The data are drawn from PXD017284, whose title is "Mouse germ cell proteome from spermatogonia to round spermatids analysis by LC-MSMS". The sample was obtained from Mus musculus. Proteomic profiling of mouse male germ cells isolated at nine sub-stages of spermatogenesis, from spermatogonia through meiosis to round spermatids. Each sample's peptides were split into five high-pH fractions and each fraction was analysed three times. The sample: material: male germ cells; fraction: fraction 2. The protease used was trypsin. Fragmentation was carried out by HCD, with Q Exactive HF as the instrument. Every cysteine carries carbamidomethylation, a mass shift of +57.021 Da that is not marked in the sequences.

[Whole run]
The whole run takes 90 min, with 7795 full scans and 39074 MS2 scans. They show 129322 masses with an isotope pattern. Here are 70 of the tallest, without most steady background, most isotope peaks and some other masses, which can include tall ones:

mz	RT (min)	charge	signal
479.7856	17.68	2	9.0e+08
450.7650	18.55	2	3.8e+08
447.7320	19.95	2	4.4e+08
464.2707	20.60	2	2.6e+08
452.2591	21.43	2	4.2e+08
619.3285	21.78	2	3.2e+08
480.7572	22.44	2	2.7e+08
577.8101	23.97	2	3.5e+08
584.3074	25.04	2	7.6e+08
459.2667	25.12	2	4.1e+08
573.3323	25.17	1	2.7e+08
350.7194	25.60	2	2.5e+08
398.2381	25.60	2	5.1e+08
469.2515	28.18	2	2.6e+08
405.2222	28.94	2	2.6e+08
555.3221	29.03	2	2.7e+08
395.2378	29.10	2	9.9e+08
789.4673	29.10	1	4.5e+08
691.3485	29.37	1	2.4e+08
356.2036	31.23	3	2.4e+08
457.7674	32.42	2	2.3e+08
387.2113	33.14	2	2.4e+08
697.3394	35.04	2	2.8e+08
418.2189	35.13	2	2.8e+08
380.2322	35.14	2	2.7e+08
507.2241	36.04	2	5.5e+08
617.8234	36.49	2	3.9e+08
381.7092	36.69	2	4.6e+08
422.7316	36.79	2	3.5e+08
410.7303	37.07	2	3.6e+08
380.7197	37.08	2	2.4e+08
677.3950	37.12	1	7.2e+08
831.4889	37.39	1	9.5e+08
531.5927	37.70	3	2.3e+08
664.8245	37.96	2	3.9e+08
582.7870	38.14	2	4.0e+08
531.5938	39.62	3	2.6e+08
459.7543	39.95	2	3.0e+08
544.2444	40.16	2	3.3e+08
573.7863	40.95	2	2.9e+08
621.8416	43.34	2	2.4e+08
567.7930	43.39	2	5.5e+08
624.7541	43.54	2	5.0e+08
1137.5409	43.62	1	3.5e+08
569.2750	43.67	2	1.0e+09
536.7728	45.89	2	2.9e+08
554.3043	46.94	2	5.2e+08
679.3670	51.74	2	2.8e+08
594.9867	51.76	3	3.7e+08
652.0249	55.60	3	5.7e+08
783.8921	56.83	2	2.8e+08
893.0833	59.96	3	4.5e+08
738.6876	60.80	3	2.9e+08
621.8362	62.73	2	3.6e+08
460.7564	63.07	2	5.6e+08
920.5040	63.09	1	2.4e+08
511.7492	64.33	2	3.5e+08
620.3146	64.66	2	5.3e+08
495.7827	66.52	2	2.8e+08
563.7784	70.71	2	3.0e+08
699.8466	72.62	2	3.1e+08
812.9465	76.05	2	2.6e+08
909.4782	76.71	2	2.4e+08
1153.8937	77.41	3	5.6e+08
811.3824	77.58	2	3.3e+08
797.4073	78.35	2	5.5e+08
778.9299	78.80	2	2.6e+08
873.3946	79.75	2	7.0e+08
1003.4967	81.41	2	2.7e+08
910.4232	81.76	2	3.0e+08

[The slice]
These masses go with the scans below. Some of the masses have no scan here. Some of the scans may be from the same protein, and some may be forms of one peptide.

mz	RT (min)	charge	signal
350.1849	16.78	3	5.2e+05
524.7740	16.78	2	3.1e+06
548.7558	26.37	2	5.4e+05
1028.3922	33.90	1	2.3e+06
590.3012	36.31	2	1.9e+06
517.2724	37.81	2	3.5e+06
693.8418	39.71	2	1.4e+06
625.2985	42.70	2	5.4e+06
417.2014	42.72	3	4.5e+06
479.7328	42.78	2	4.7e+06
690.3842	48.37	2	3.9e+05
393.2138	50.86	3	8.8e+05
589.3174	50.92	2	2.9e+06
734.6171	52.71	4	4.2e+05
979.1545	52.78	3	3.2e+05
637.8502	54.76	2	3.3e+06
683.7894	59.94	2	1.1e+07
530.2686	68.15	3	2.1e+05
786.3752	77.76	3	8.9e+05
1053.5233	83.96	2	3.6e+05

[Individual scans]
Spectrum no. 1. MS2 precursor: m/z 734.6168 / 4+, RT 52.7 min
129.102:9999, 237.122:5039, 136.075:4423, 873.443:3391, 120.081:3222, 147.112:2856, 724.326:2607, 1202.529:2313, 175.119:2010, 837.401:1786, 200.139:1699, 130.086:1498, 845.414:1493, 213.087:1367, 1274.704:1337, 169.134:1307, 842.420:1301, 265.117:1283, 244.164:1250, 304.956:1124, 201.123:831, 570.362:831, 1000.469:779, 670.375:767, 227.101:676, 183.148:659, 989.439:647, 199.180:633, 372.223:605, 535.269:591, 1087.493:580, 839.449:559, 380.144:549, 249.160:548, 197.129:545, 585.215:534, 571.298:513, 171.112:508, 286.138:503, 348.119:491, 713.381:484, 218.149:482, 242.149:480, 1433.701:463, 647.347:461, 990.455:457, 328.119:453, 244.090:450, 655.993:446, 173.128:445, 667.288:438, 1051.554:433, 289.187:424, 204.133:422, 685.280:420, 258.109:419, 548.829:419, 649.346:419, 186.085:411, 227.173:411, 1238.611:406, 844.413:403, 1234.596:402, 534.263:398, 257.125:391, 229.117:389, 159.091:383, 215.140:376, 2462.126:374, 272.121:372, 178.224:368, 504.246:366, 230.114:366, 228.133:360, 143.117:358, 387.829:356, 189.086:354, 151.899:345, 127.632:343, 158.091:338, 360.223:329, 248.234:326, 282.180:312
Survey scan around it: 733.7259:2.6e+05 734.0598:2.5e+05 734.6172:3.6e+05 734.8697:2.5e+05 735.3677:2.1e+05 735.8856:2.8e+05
Peptide call: KAEEIVN[Deamidated]GM[Oxidation]IEAAKPVYTQDCPLAAAK with an M+1 precursor
Certainty: 90%
Next best: -
From: Alanine--tRNA ligase, cytoplasmic (Aars1, Q8BGQ7)
Fragment annotation: 147.11 (y1) | 218.15 (y2) | 289.19 (y3) | 360.22 (y4) | 570.36 (y6) | 845.41 (y8) | 1433.70 (y13) | 649.35 (y18³⁺) | 200.14 (b2) | 670.38 (b6) | 842.42 (b8) | 2462.13 (b22) | 129.10 (y1-H2O) | 130.09 (y1-NH3) | 201.12 (y2-NH3) | 272.12 (VN[Deamidated]G internal) | 282.18 (PLA internal) | 136.08 (Imm-Y)

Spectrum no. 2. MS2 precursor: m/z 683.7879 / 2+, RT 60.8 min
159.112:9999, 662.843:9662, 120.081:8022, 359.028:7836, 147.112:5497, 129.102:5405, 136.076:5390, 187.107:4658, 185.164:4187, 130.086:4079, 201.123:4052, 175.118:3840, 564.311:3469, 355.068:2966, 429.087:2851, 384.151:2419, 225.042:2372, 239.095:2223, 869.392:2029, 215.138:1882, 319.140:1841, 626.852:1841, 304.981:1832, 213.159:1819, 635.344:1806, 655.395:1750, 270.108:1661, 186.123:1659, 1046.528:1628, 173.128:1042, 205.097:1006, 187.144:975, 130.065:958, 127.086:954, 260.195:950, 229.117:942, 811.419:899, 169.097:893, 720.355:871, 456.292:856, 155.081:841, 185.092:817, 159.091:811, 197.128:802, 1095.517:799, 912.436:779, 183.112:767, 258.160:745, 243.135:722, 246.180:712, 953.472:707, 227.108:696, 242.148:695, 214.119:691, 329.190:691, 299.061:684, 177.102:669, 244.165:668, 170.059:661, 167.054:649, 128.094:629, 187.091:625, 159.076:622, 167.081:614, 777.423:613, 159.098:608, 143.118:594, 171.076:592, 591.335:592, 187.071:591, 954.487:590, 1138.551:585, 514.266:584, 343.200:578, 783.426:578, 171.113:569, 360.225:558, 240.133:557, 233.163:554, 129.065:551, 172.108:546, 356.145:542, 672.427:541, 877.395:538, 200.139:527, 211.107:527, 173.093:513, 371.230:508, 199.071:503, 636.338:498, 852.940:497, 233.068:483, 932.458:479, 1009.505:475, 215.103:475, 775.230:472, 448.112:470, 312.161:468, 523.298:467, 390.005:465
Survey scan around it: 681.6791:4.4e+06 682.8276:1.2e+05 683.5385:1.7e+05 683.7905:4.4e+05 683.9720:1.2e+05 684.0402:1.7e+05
Peptide call: unknown

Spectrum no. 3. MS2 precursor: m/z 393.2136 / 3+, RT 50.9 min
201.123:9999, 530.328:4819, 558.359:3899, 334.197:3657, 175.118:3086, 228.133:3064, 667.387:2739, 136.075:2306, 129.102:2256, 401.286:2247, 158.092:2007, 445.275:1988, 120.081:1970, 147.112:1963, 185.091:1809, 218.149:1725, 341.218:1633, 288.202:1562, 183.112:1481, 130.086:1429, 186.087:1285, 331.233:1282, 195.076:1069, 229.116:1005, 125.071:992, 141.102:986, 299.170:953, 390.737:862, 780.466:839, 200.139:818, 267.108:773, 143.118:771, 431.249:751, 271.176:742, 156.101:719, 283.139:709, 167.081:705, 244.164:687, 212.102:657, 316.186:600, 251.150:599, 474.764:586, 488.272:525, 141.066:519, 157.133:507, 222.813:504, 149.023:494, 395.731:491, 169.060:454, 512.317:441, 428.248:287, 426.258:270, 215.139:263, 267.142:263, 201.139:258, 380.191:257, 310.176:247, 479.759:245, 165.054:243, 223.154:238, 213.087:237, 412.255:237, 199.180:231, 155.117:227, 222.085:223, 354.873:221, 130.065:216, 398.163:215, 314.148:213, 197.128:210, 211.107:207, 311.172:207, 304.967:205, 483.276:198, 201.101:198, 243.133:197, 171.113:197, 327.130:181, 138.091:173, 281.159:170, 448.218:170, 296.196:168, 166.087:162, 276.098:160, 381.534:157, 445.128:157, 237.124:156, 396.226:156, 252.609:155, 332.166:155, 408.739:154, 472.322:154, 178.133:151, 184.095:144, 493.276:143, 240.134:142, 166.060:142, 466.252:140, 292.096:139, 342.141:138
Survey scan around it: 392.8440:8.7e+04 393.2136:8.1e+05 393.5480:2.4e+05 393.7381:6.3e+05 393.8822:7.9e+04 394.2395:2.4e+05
Peptide call: DPNALHEILR
Certainty: 99%
Next best: -
From: Cell cycle checkpoint protein RAD17 (Rad17, Q6NXW6)
Fragment annotation: 175.12 (y1) | 288.20 (y2) | 401.29 (y3) | 530.33 (y4) | 667.39 (y5) | 334.20 (y5²⁺) | 780.47 (y6) | 390.74 (y6²⁺) | 426.26 (y7²⁺) | 483.28 (y8²⁺) | 354.87 (y9³⁺) | 213.09 (b2) | 327.13 (b3) | 398.16 (b4) | 158.09 (y1-NH3) | 271.18 (y2-NH3) | 512.32 (y4-H2O) | 474.76 (y8-NH3²⁺) | 195.08 (b2-H2O) | 185.09 (a2) | 283.14 (PNA internal) | 299.17 (NAL internal) | 380.19 (LHE internal) | 396.23 (PNAL internal) | 493.28 (LHEI internal)

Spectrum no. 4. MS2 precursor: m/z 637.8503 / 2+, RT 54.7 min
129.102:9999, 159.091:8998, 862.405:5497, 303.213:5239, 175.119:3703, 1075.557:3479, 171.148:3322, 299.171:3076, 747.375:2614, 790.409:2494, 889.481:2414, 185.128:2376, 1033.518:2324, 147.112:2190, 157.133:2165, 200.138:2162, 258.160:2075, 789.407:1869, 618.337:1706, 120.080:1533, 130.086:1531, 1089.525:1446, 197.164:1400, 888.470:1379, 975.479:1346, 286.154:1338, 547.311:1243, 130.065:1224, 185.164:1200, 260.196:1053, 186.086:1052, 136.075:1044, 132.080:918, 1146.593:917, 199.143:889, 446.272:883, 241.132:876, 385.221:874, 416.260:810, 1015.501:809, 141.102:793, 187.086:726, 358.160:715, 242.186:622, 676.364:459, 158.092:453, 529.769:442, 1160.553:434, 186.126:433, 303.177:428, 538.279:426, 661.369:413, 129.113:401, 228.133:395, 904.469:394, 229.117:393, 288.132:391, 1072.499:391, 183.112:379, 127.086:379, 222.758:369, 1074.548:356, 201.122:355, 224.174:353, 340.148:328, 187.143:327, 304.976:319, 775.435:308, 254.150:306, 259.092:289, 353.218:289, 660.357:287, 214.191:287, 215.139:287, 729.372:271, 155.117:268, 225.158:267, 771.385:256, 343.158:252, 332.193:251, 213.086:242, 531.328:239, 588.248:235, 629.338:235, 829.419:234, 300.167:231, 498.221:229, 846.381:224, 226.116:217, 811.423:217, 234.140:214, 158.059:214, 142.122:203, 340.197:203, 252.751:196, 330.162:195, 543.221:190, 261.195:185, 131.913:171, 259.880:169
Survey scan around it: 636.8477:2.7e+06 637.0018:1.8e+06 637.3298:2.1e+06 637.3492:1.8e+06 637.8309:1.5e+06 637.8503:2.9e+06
Peptide call: KIEEVETWLK
Certainty: 99%
Next best: -
From: Cell cycle checkpoint protein RAD17 (Rad17, Q6NXW6)
Fragment annotation: 147.11 (y1) | 260.20 (y2) | 446.27 (y3) | 547.31 (y4) | 676.36 (y5) | 775.44 (y6) | 904.47 (y7) | 1033.52 (y8) | 1146.59 (y9) | 242.19 (b2) | 300.17 (b5²⁺) | 829.42 (b7) | 1015.50 (b8) | 129.10 (y1-H2O) | 130.09 (y1-NH3) | 224.17 (b2-H2O) | 225.16 (b2-NH3) | 353.22 (b3-H2O) | 811.42 (b7-H2O) | 214.19 (a2) | 629.34 (precursor-NH3²⁺) | 330.16 (VET internal) | 340.15 (EEV-H2O internal) | 358.16 (EEV internal) | 159.09 (Imm-W)
Likely also present: LANIDEAMLQR (2+, m/z 637.33): 175.12 (y1) | 185.13 (b2) | 299.17 (b3) | 303.18 (y2) | 416.26 (y3) | 618.34 (y5) | 747.38 (y6) | 862.41 (y7) | 1089.53 (y9)

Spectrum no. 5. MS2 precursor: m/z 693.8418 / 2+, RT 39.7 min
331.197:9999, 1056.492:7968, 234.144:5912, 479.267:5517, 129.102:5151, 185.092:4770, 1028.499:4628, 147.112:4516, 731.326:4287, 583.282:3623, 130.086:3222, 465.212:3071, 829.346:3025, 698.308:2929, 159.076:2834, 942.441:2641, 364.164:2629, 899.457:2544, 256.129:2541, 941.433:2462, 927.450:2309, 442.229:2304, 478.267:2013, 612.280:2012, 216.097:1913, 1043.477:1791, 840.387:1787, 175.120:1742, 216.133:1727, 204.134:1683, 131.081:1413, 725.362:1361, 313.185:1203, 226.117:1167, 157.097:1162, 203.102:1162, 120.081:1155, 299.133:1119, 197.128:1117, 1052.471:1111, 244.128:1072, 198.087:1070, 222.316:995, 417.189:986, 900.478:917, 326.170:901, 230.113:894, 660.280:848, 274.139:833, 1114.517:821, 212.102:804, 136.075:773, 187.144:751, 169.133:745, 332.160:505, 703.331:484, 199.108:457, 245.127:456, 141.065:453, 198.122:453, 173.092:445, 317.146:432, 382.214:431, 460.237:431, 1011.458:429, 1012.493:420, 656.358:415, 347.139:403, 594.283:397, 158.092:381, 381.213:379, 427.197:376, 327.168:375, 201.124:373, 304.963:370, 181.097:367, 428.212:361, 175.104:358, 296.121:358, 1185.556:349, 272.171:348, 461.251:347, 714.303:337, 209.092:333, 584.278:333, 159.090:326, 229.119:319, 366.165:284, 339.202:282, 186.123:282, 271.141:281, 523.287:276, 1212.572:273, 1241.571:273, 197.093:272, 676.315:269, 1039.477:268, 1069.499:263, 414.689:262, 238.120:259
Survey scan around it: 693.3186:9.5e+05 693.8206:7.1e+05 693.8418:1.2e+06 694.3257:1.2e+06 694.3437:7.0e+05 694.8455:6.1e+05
Peptide call: RMEWGAPVEPSK
Certainty: 99%
Next best: -
From: Eukaryotic peptide chain release factor GTP-binding subunit ERF3B (Gspt2, Q149F3)
Fragment annotation: 147.11 (y1) | 234.14 (y2) | 331.20 (y3) | 460.24 (y4) | 656.36 (y6) | 417.19 (b3) | 660.28 (b5) | 731.33 (b6) | 366.17 (b6²⁺) | 414.69 (b7²⁺) | 927.45 (b8) | 1056.49 (b9) | 129.10 (y1-H2O) | 130.09 (y1-NH3) | 216.13 (y2-H2O) | 313.19 (y3-H2O) | 442.23 (y4-H2O) | 1212.57 (y11-H2O) | 714.30 (b6-NH3) | 1039.48 (b9-NH3) | 612.28 (b11-NH3²⁺) | 703.33 (a6) | 899.46 (a8) | 1028.50 (a9) | 226.12 (GAP internal) | 326.17 (PVE internal) | 159.09 (Imm-W)
Likely also present: TGGTQTDLFTCGK (2+, m/z 693.32): 159.08 (b2) | 204.13 (y2) | 216.10 (b3) | 317.15 (b4) | 364.16 (y3) | 465.21 (y4) | 725.36 (y6) | 840.39 (y7) | 941.43 (y8) | 1069.50 (y9)

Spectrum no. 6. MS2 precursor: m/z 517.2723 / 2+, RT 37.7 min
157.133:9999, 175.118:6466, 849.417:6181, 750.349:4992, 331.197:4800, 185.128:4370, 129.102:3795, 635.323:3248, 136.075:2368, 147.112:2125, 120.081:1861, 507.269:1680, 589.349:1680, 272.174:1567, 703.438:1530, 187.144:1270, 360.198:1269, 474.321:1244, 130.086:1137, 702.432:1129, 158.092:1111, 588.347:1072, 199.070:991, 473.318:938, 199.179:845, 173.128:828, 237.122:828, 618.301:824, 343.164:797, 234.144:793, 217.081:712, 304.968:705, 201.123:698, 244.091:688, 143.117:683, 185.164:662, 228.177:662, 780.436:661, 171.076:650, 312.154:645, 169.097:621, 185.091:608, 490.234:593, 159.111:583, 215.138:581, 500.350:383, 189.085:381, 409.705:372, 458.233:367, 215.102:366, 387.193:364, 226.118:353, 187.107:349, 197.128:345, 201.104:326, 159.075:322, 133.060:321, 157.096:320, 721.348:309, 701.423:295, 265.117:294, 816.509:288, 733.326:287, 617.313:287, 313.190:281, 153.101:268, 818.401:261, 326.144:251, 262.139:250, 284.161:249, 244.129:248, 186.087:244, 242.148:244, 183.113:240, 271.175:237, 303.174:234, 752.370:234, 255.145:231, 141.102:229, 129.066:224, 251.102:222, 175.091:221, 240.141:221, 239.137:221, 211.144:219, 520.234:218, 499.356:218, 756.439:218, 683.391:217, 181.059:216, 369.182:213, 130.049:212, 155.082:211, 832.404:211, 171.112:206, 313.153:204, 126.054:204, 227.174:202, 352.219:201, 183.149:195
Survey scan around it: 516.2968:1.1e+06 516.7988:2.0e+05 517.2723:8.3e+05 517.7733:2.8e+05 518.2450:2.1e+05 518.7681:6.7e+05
Peptide call: AIVDQFGQR
Certainty: 99%
Next best: -
From: Rab proteins geranylgeranyltransferase component A 1 (Chm, Q9QXG2)
Fragment annotation: 175.12 (y1) | 303.17 (y2) | 360.20 (y3) | 507.27 (y4) | 635.32 (y5) | 750.35 (y6) | 849.42 (y7) | 185.13 (b2) | 158.09 (y1-NH3) | 490.23 (y4-NH3) | 618.30 (y5-NH3) | 733.33 (y6-NH3) | 157.13 (a2) | 186.09 (GQ internal) | 187.11 (VD-CO internal) | 215.10 (VD internal) | 244.09 (DQ internal) | 120.08 (Imm-F)

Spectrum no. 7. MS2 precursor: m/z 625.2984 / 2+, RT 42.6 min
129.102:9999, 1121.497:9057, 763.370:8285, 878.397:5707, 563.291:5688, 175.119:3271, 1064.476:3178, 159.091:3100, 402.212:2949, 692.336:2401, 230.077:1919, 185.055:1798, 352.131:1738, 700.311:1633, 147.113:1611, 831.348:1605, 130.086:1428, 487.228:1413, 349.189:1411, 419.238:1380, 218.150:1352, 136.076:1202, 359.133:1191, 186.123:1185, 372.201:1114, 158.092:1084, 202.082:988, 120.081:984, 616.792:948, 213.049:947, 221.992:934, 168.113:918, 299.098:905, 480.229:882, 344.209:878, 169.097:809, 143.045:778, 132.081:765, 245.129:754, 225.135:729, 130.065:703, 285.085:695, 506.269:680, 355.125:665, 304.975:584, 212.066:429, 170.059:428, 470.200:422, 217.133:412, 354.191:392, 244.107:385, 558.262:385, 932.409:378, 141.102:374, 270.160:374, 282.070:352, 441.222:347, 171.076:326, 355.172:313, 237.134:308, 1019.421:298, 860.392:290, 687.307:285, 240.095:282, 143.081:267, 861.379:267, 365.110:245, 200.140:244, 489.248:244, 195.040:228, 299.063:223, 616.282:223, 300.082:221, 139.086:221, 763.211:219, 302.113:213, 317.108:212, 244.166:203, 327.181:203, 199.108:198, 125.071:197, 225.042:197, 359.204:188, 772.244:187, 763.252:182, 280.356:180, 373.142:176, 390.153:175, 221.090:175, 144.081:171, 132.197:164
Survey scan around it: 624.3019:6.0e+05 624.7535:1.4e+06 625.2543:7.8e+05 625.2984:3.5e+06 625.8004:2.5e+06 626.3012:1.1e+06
Peptide call: KGWDAEGSPFR
Certainty: 99%
Next best: -
From: NudC domain-containing protein 3 (Nudcd3, Q8R1N4)
Fragment annotation: 175.12 (y1) | 419.24 (y3) | 506.27 (y4) | 563.29 (y5) | 692.34 (y6) | 763.37 (y7) | 878.40 (y8) | 1064.48 (y9) | 1121.50 (y10) | 186.12 (b2) | 372.20 (b3) | 487.23 (b4) | 558.26 (b5) | 687.31 (b6) | 158.09 (y1-NH3) | 402.21 (y3-NH3) | 489.25 (y4-NH3) | 860.39 (y8-H2O) | 168.11 (b2-H2O) | 169.10 (b2-NH3) | 354.19 (b3-H2O) | 355.17 (b3-NH3) | 470.20 (b4-NH3) | 344.21 (a3) | 217.13 (PF-CO internal) | 244.11 (GW internal) | 245.13 (PF internal) | 302.11 (WD internal) | 359.13 (GWD internal) | 120.08 (Imm-F) | 159.09 (Imm-W)
Likely also present: DNSTMGYMMAK (2+, m/z 624.75): 147.11 (y1) | 218.15 (y2) | 230.08 (b2) | 317.11 (b3) | 349.19 (y3) | 480.23 (y4) | 700.31 (y6) | 831.35 (y7)

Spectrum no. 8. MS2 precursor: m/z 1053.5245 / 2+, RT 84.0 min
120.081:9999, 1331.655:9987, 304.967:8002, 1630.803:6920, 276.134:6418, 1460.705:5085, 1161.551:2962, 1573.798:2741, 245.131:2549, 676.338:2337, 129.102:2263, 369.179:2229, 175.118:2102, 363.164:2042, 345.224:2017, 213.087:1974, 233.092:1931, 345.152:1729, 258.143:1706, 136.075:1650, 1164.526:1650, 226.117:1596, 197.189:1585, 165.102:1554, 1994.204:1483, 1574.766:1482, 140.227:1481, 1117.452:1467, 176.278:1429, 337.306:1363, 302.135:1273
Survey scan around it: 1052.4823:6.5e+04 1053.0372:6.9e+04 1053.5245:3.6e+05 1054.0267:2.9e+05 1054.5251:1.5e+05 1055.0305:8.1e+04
Peptide call: FQSLGLEGLNEEIAMELGR
Certainty: 99%
Next best: -
From: Asparagine synthetase domain-containing protein 1 (Asnsd1, Q8BFS9)
Fragment annotation: 175.12 (y1) | 345.22 (y3) | 676.34 (y6) | 1161.55 (y10) | 1331.66 (y12) | 1460.71 (y13) | 1573.80 (y14) | 1630.80 (y15) | 276.13 (b2) | 363.16 (b3) | 345.15 (b3-H2O) | 258.14 (SLG internal) | 120.08 (Imm-F)

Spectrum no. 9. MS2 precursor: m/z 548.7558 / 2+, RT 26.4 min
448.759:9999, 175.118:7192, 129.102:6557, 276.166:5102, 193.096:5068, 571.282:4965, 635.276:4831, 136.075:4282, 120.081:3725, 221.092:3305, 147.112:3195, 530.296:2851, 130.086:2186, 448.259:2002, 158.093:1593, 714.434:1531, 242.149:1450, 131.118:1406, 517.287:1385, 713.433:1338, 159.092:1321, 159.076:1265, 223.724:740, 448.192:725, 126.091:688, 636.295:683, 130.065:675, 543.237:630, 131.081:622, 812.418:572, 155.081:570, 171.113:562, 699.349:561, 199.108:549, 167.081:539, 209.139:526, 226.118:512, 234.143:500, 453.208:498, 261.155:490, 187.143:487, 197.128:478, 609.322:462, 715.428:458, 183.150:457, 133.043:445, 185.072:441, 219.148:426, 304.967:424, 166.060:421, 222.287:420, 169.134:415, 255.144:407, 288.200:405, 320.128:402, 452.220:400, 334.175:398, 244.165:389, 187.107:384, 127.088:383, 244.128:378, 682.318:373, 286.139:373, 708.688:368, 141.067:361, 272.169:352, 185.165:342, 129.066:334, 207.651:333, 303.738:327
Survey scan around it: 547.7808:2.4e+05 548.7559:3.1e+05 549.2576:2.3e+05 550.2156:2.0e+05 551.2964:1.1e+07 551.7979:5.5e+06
Peptide call: GYLQPM[Oxidation]DTR
Certainty: 95%
Next best: -
From: Trafficking protein particle complex subunit 13 (Trappc13, Q3TIR1)
Fragment annotation: 175.12 (y1) | 276.17 (y2) | 635.28 (y5) | 221.09 (b2) | 334.18 (b3) | 158.09 (y1-NH3) | 571.28 (y5-CH4SO) | 812.42 (y7-CH4SO) | 193.10 (a2) | 136.08 (Imm-Y)

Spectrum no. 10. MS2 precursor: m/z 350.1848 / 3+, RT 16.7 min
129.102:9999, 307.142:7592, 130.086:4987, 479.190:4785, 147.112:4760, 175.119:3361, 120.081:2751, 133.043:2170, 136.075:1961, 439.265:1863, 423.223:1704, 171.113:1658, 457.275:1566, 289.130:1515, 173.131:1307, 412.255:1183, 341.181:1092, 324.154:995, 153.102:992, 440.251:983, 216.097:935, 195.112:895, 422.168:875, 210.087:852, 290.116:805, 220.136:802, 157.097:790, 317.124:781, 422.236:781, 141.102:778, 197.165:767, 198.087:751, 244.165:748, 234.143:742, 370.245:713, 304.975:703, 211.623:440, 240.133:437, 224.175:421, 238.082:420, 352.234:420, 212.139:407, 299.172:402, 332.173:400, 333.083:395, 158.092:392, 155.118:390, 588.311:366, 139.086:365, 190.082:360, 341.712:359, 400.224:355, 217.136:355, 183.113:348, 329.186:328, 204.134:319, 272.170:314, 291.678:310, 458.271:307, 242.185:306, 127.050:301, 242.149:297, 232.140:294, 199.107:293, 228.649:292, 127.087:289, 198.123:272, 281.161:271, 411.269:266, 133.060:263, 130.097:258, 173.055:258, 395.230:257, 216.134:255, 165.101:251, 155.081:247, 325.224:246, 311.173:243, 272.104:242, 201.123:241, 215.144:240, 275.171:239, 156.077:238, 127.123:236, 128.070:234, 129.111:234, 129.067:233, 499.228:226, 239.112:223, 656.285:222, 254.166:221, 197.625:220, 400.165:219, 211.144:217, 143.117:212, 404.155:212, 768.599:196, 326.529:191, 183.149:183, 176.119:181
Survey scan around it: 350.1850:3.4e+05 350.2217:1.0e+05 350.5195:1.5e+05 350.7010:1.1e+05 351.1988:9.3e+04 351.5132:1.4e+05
Peptide call: KIQSLGDCK
Certainty: 99%
Next best: -
From: Alanine--tRNA ligase, cytoplasmic (Aars1, Q8BGQ7)
Fragment annotation: 147.11 (y1) | 307.14 (y2) | 422.17 (y3) | 479.19 (y4) | 242.19 (b2) | 370.25 (b3) | 457.28 (b4) | 129.10 (y1-H2O) | 130.09 (y1-NH3) | 289.13 (y2-H2O) | 290.12 (y2-NH3) | 404.16 (y3-H2O) | 224.18 (b2-H2O) | 352.23 (b3-H2O) | 439.27 (b4-H2O) | 440.25 (b4-NH3) | 220.14 (b4-H2O²⁺) | 333.08 (GDC internal) | 133.04 (Imm-C(cam))

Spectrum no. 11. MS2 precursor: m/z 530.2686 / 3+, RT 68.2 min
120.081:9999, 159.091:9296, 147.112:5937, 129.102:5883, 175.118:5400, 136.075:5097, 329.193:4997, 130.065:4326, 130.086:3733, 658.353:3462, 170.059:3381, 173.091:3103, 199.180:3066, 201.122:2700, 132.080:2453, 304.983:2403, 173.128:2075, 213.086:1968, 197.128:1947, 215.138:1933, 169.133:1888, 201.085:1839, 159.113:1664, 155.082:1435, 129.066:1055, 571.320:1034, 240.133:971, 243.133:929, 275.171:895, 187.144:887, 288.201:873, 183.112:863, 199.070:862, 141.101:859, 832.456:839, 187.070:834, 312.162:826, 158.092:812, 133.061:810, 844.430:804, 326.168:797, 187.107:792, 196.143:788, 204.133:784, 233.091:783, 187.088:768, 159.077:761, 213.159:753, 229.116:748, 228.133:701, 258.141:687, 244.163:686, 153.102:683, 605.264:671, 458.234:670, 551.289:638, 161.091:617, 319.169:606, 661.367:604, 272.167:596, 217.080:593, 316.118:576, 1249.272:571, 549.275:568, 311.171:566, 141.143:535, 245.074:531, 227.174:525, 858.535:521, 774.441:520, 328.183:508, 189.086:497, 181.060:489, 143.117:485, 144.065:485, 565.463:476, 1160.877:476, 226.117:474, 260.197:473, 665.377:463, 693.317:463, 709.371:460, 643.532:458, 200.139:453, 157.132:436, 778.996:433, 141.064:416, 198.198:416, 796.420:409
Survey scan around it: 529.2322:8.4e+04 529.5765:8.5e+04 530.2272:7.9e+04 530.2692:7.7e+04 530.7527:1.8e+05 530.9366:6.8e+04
Peptide call: INTESSLWSLEPGR
Certainty: 99%
Next best: -
From: NudC domain-containing protein 3 (Nudcd3, Q8R1N4)
Fragment annotation: 175.12 (y1) | 329.19 (y3) | 571.32 (y5) | 658.35 (y6) | 844.43 (y7) | 228.13 (b2) | 158.09 (y1-NH3) | 312.16 (y3-NH3) | 311.17 (b3-H2O) | 200.14 (a2) | 159.09 (Imm-W)

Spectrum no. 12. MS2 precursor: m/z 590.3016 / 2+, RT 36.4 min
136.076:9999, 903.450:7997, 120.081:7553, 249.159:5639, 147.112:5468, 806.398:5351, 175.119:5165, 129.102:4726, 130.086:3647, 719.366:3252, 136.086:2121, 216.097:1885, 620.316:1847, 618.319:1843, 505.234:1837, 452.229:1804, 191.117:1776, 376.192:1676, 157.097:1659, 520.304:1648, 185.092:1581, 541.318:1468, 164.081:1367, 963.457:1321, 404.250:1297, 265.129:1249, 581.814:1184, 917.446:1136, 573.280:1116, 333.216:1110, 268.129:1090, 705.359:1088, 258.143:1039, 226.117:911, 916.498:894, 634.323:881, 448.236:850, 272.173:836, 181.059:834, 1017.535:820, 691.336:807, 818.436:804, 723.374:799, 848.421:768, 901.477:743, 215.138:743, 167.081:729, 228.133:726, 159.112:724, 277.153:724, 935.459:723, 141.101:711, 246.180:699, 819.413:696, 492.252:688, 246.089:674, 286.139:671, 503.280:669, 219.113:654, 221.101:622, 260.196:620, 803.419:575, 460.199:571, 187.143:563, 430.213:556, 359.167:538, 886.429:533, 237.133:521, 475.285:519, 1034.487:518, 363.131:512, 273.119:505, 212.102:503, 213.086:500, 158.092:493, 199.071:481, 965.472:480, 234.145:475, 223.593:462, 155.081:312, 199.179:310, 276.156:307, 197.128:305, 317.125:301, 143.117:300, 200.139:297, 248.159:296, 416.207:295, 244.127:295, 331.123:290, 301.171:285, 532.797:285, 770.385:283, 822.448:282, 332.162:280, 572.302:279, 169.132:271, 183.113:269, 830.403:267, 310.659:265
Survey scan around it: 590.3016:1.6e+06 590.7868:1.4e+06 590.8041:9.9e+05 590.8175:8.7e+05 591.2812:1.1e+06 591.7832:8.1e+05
Peptide call: YLPSTLESNR
Certainty: 99%
Next best: -
From: Cell cycle checkpoint protein RAD17 (Rad17, Q6NXW6)
Fragment annotation: 175.12 (y1) | 376.19 (y3) | 505.23 (y4) | 618.32 (y5) | 719.37 (y6) | 806.40 (y7) | 903.45 (y8) | 452.23 (y8²⁺) | 277.15 (b2) | 158.09 (y1-NH3) | 359.17 (y3-NH3) | 886.43 (y8-NH3) | 249.16 (a2) | 268.13 (PST-H2O internal) | 286.14 (PST internal) | 331.12 (ESN internal) | 136.08 (Imm-Y)

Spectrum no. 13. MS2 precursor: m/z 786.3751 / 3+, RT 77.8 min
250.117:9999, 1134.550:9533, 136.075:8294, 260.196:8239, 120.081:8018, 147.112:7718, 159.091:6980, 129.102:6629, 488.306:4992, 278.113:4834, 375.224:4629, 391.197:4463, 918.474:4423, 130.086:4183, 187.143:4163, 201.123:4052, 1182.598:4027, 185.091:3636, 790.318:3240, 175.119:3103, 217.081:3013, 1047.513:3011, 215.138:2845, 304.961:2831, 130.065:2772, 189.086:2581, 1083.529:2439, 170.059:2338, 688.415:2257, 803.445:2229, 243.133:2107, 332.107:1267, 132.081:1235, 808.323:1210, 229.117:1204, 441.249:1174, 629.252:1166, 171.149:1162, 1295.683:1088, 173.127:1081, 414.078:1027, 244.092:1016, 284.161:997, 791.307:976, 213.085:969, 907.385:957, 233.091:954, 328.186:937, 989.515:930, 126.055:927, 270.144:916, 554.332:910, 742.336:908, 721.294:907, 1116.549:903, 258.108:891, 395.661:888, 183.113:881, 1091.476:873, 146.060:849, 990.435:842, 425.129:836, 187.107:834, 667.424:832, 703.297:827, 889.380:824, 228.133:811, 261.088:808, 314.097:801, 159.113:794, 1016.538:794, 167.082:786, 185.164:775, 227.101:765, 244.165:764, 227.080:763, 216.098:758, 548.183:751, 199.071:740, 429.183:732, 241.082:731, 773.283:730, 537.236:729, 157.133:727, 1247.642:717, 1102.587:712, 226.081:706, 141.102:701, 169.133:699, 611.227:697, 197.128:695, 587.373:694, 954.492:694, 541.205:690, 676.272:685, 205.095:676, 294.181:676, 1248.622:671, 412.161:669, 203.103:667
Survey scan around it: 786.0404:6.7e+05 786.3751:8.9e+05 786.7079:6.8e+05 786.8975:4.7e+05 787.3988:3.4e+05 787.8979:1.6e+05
Peptide call: no peptide assigned
Several fragments fit a peptide of similar m/z: NYIVEDGDIIFFK (2+, m/z 786.90): 147.11 (y1) | 278.11 (b2) | 294.18 (y2) | 391.20 (b3) | 441.25 (y3) | 554.33 (y4) | 954.49 (y8) | 1083.53 (y9) | 1182.60 (y10) | 1295.68 (y11)

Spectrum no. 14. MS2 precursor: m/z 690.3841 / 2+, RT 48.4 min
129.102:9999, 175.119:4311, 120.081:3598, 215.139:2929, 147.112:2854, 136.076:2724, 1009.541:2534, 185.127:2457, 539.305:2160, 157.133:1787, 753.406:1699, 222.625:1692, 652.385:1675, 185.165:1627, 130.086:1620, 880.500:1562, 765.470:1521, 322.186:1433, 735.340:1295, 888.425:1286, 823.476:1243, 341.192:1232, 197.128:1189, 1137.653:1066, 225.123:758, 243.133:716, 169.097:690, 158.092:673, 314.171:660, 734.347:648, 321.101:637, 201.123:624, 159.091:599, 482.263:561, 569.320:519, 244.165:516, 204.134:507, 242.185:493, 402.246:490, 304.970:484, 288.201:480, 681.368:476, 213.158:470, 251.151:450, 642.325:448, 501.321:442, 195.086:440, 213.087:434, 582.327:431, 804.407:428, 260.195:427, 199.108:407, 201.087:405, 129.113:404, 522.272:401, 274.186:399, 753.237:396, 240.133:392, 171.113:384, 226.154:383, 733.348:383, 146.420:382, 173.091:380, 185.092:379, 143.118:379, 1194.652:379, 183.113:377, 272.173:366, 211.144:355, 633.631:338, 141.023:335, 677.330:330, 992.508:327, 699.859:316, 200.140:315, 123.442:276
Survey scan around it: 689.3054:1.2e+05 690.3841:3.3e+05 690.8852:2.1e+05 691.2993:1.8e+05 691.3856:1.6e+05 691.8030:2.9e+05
Peptide call: ELKEDLLHNLR
Certainty: 99%
Next best: -
From: Asparagine synthetase domain-containing protein 1 (Asnsd1, Q8BFS9)
Fragment annotation: 175.12 (y1) | 288.20 (y2) | 402.25 (y3) | 539.31 (y4) | 652.39 (y5) | 765.47 (y6) | 880.50 (y7) | 1009.54 (y8) | 1137.65 (y9) | 569.32 (y9²⁺) | 243.13 (b2) | 158.09 (y1-NH3) | 522.27 (y4-NH3) | 992.51 (y8-NH3) | 225.12 (b2-H2O) | 482.26 (b4-H2O) | 215.14 (a2) | 681.37 (precursor-H2O²⁺) | 129.11 (Imm-R)

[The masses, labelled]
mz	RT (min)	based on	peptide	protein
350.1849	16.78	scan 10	KIQSLGDCK	Aars1
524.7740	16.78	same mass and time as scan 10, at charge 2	KIQSLGDCK	Aars1
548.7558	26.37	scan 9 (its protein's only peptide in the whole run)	GYLQPM[Oxidation]DTR	Trappc13 (rests on one peptide)
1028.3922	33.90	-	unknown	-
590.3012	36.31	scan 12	YLPSTLESNR	Rad17
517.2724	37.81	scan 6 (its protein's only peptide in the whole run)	AIVDQFGQR	Chm (rests on one peptide)
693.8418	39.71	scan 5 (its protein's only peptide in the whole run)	RMEWGAPVEPSK	Gspt2 (rests on one peptide)
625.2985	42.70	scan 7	KGWDAEGSPFR	Nudcd3
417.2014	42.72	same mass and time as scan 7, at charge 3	KGWDAEGSPFR	Nudcd3
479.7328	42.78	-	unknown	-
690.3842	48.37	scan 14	ELKEDLLHNLR	Asnsd1
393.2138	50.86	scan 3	DPNALHEILR	Rad17
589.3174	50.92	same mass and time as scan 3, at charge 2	DPNALHEILR	Rad17
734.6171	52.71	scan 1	KAEEIVN[Deamidated]GM[Oxidation]IEAAKPVYTQDCPLAAAK with an M+1 precursor	Aars1
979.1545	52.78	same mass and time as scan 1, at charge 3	KAEEIVN[Deamidated]GM[Oxidation]IEAAKPVYTQDCPLAAAK with an M+1 precursor	Aars1
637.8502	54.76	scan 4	KIEEVETWLK	Rad17
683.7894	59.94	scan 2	unknown	-
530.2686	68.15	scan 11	INTESSLWSLEPGR	Nudcd3
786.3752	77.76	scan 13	unknown	-
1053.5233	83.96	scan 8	FQSLGLEGLNEEIAMELGR	Asnsd1

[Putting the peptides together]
- Scans 1 and 10: 2 peptides of Alanine--tRNA ligase, cytoplasmic (Aars1, Q8BGQ7). These scans cover residues 396-404 and 651-677 of its 968 residues.
- Scans 3, 4 and 12: 3 peptides of Cell cycle checkpoint protein RAD17 (Rad17, Q6NXW6). These scans cover residues 51-60, 108-117 and 234-243 of its 688 residues.
- Scans 7 and 11: 2 peptides of NudC domain-containing protein 3 (Nudcd3, Q8R1N4). These scans cover residues 248-261 and 335-345 of its 363 residues.
- Scans 8 and 14: 2 peptides of Asparagine synthetase domain-containing protein 1 (Asnsd1, Q8BFS9). These scans cover residues 18-28 and 506-524 of its 627 residues.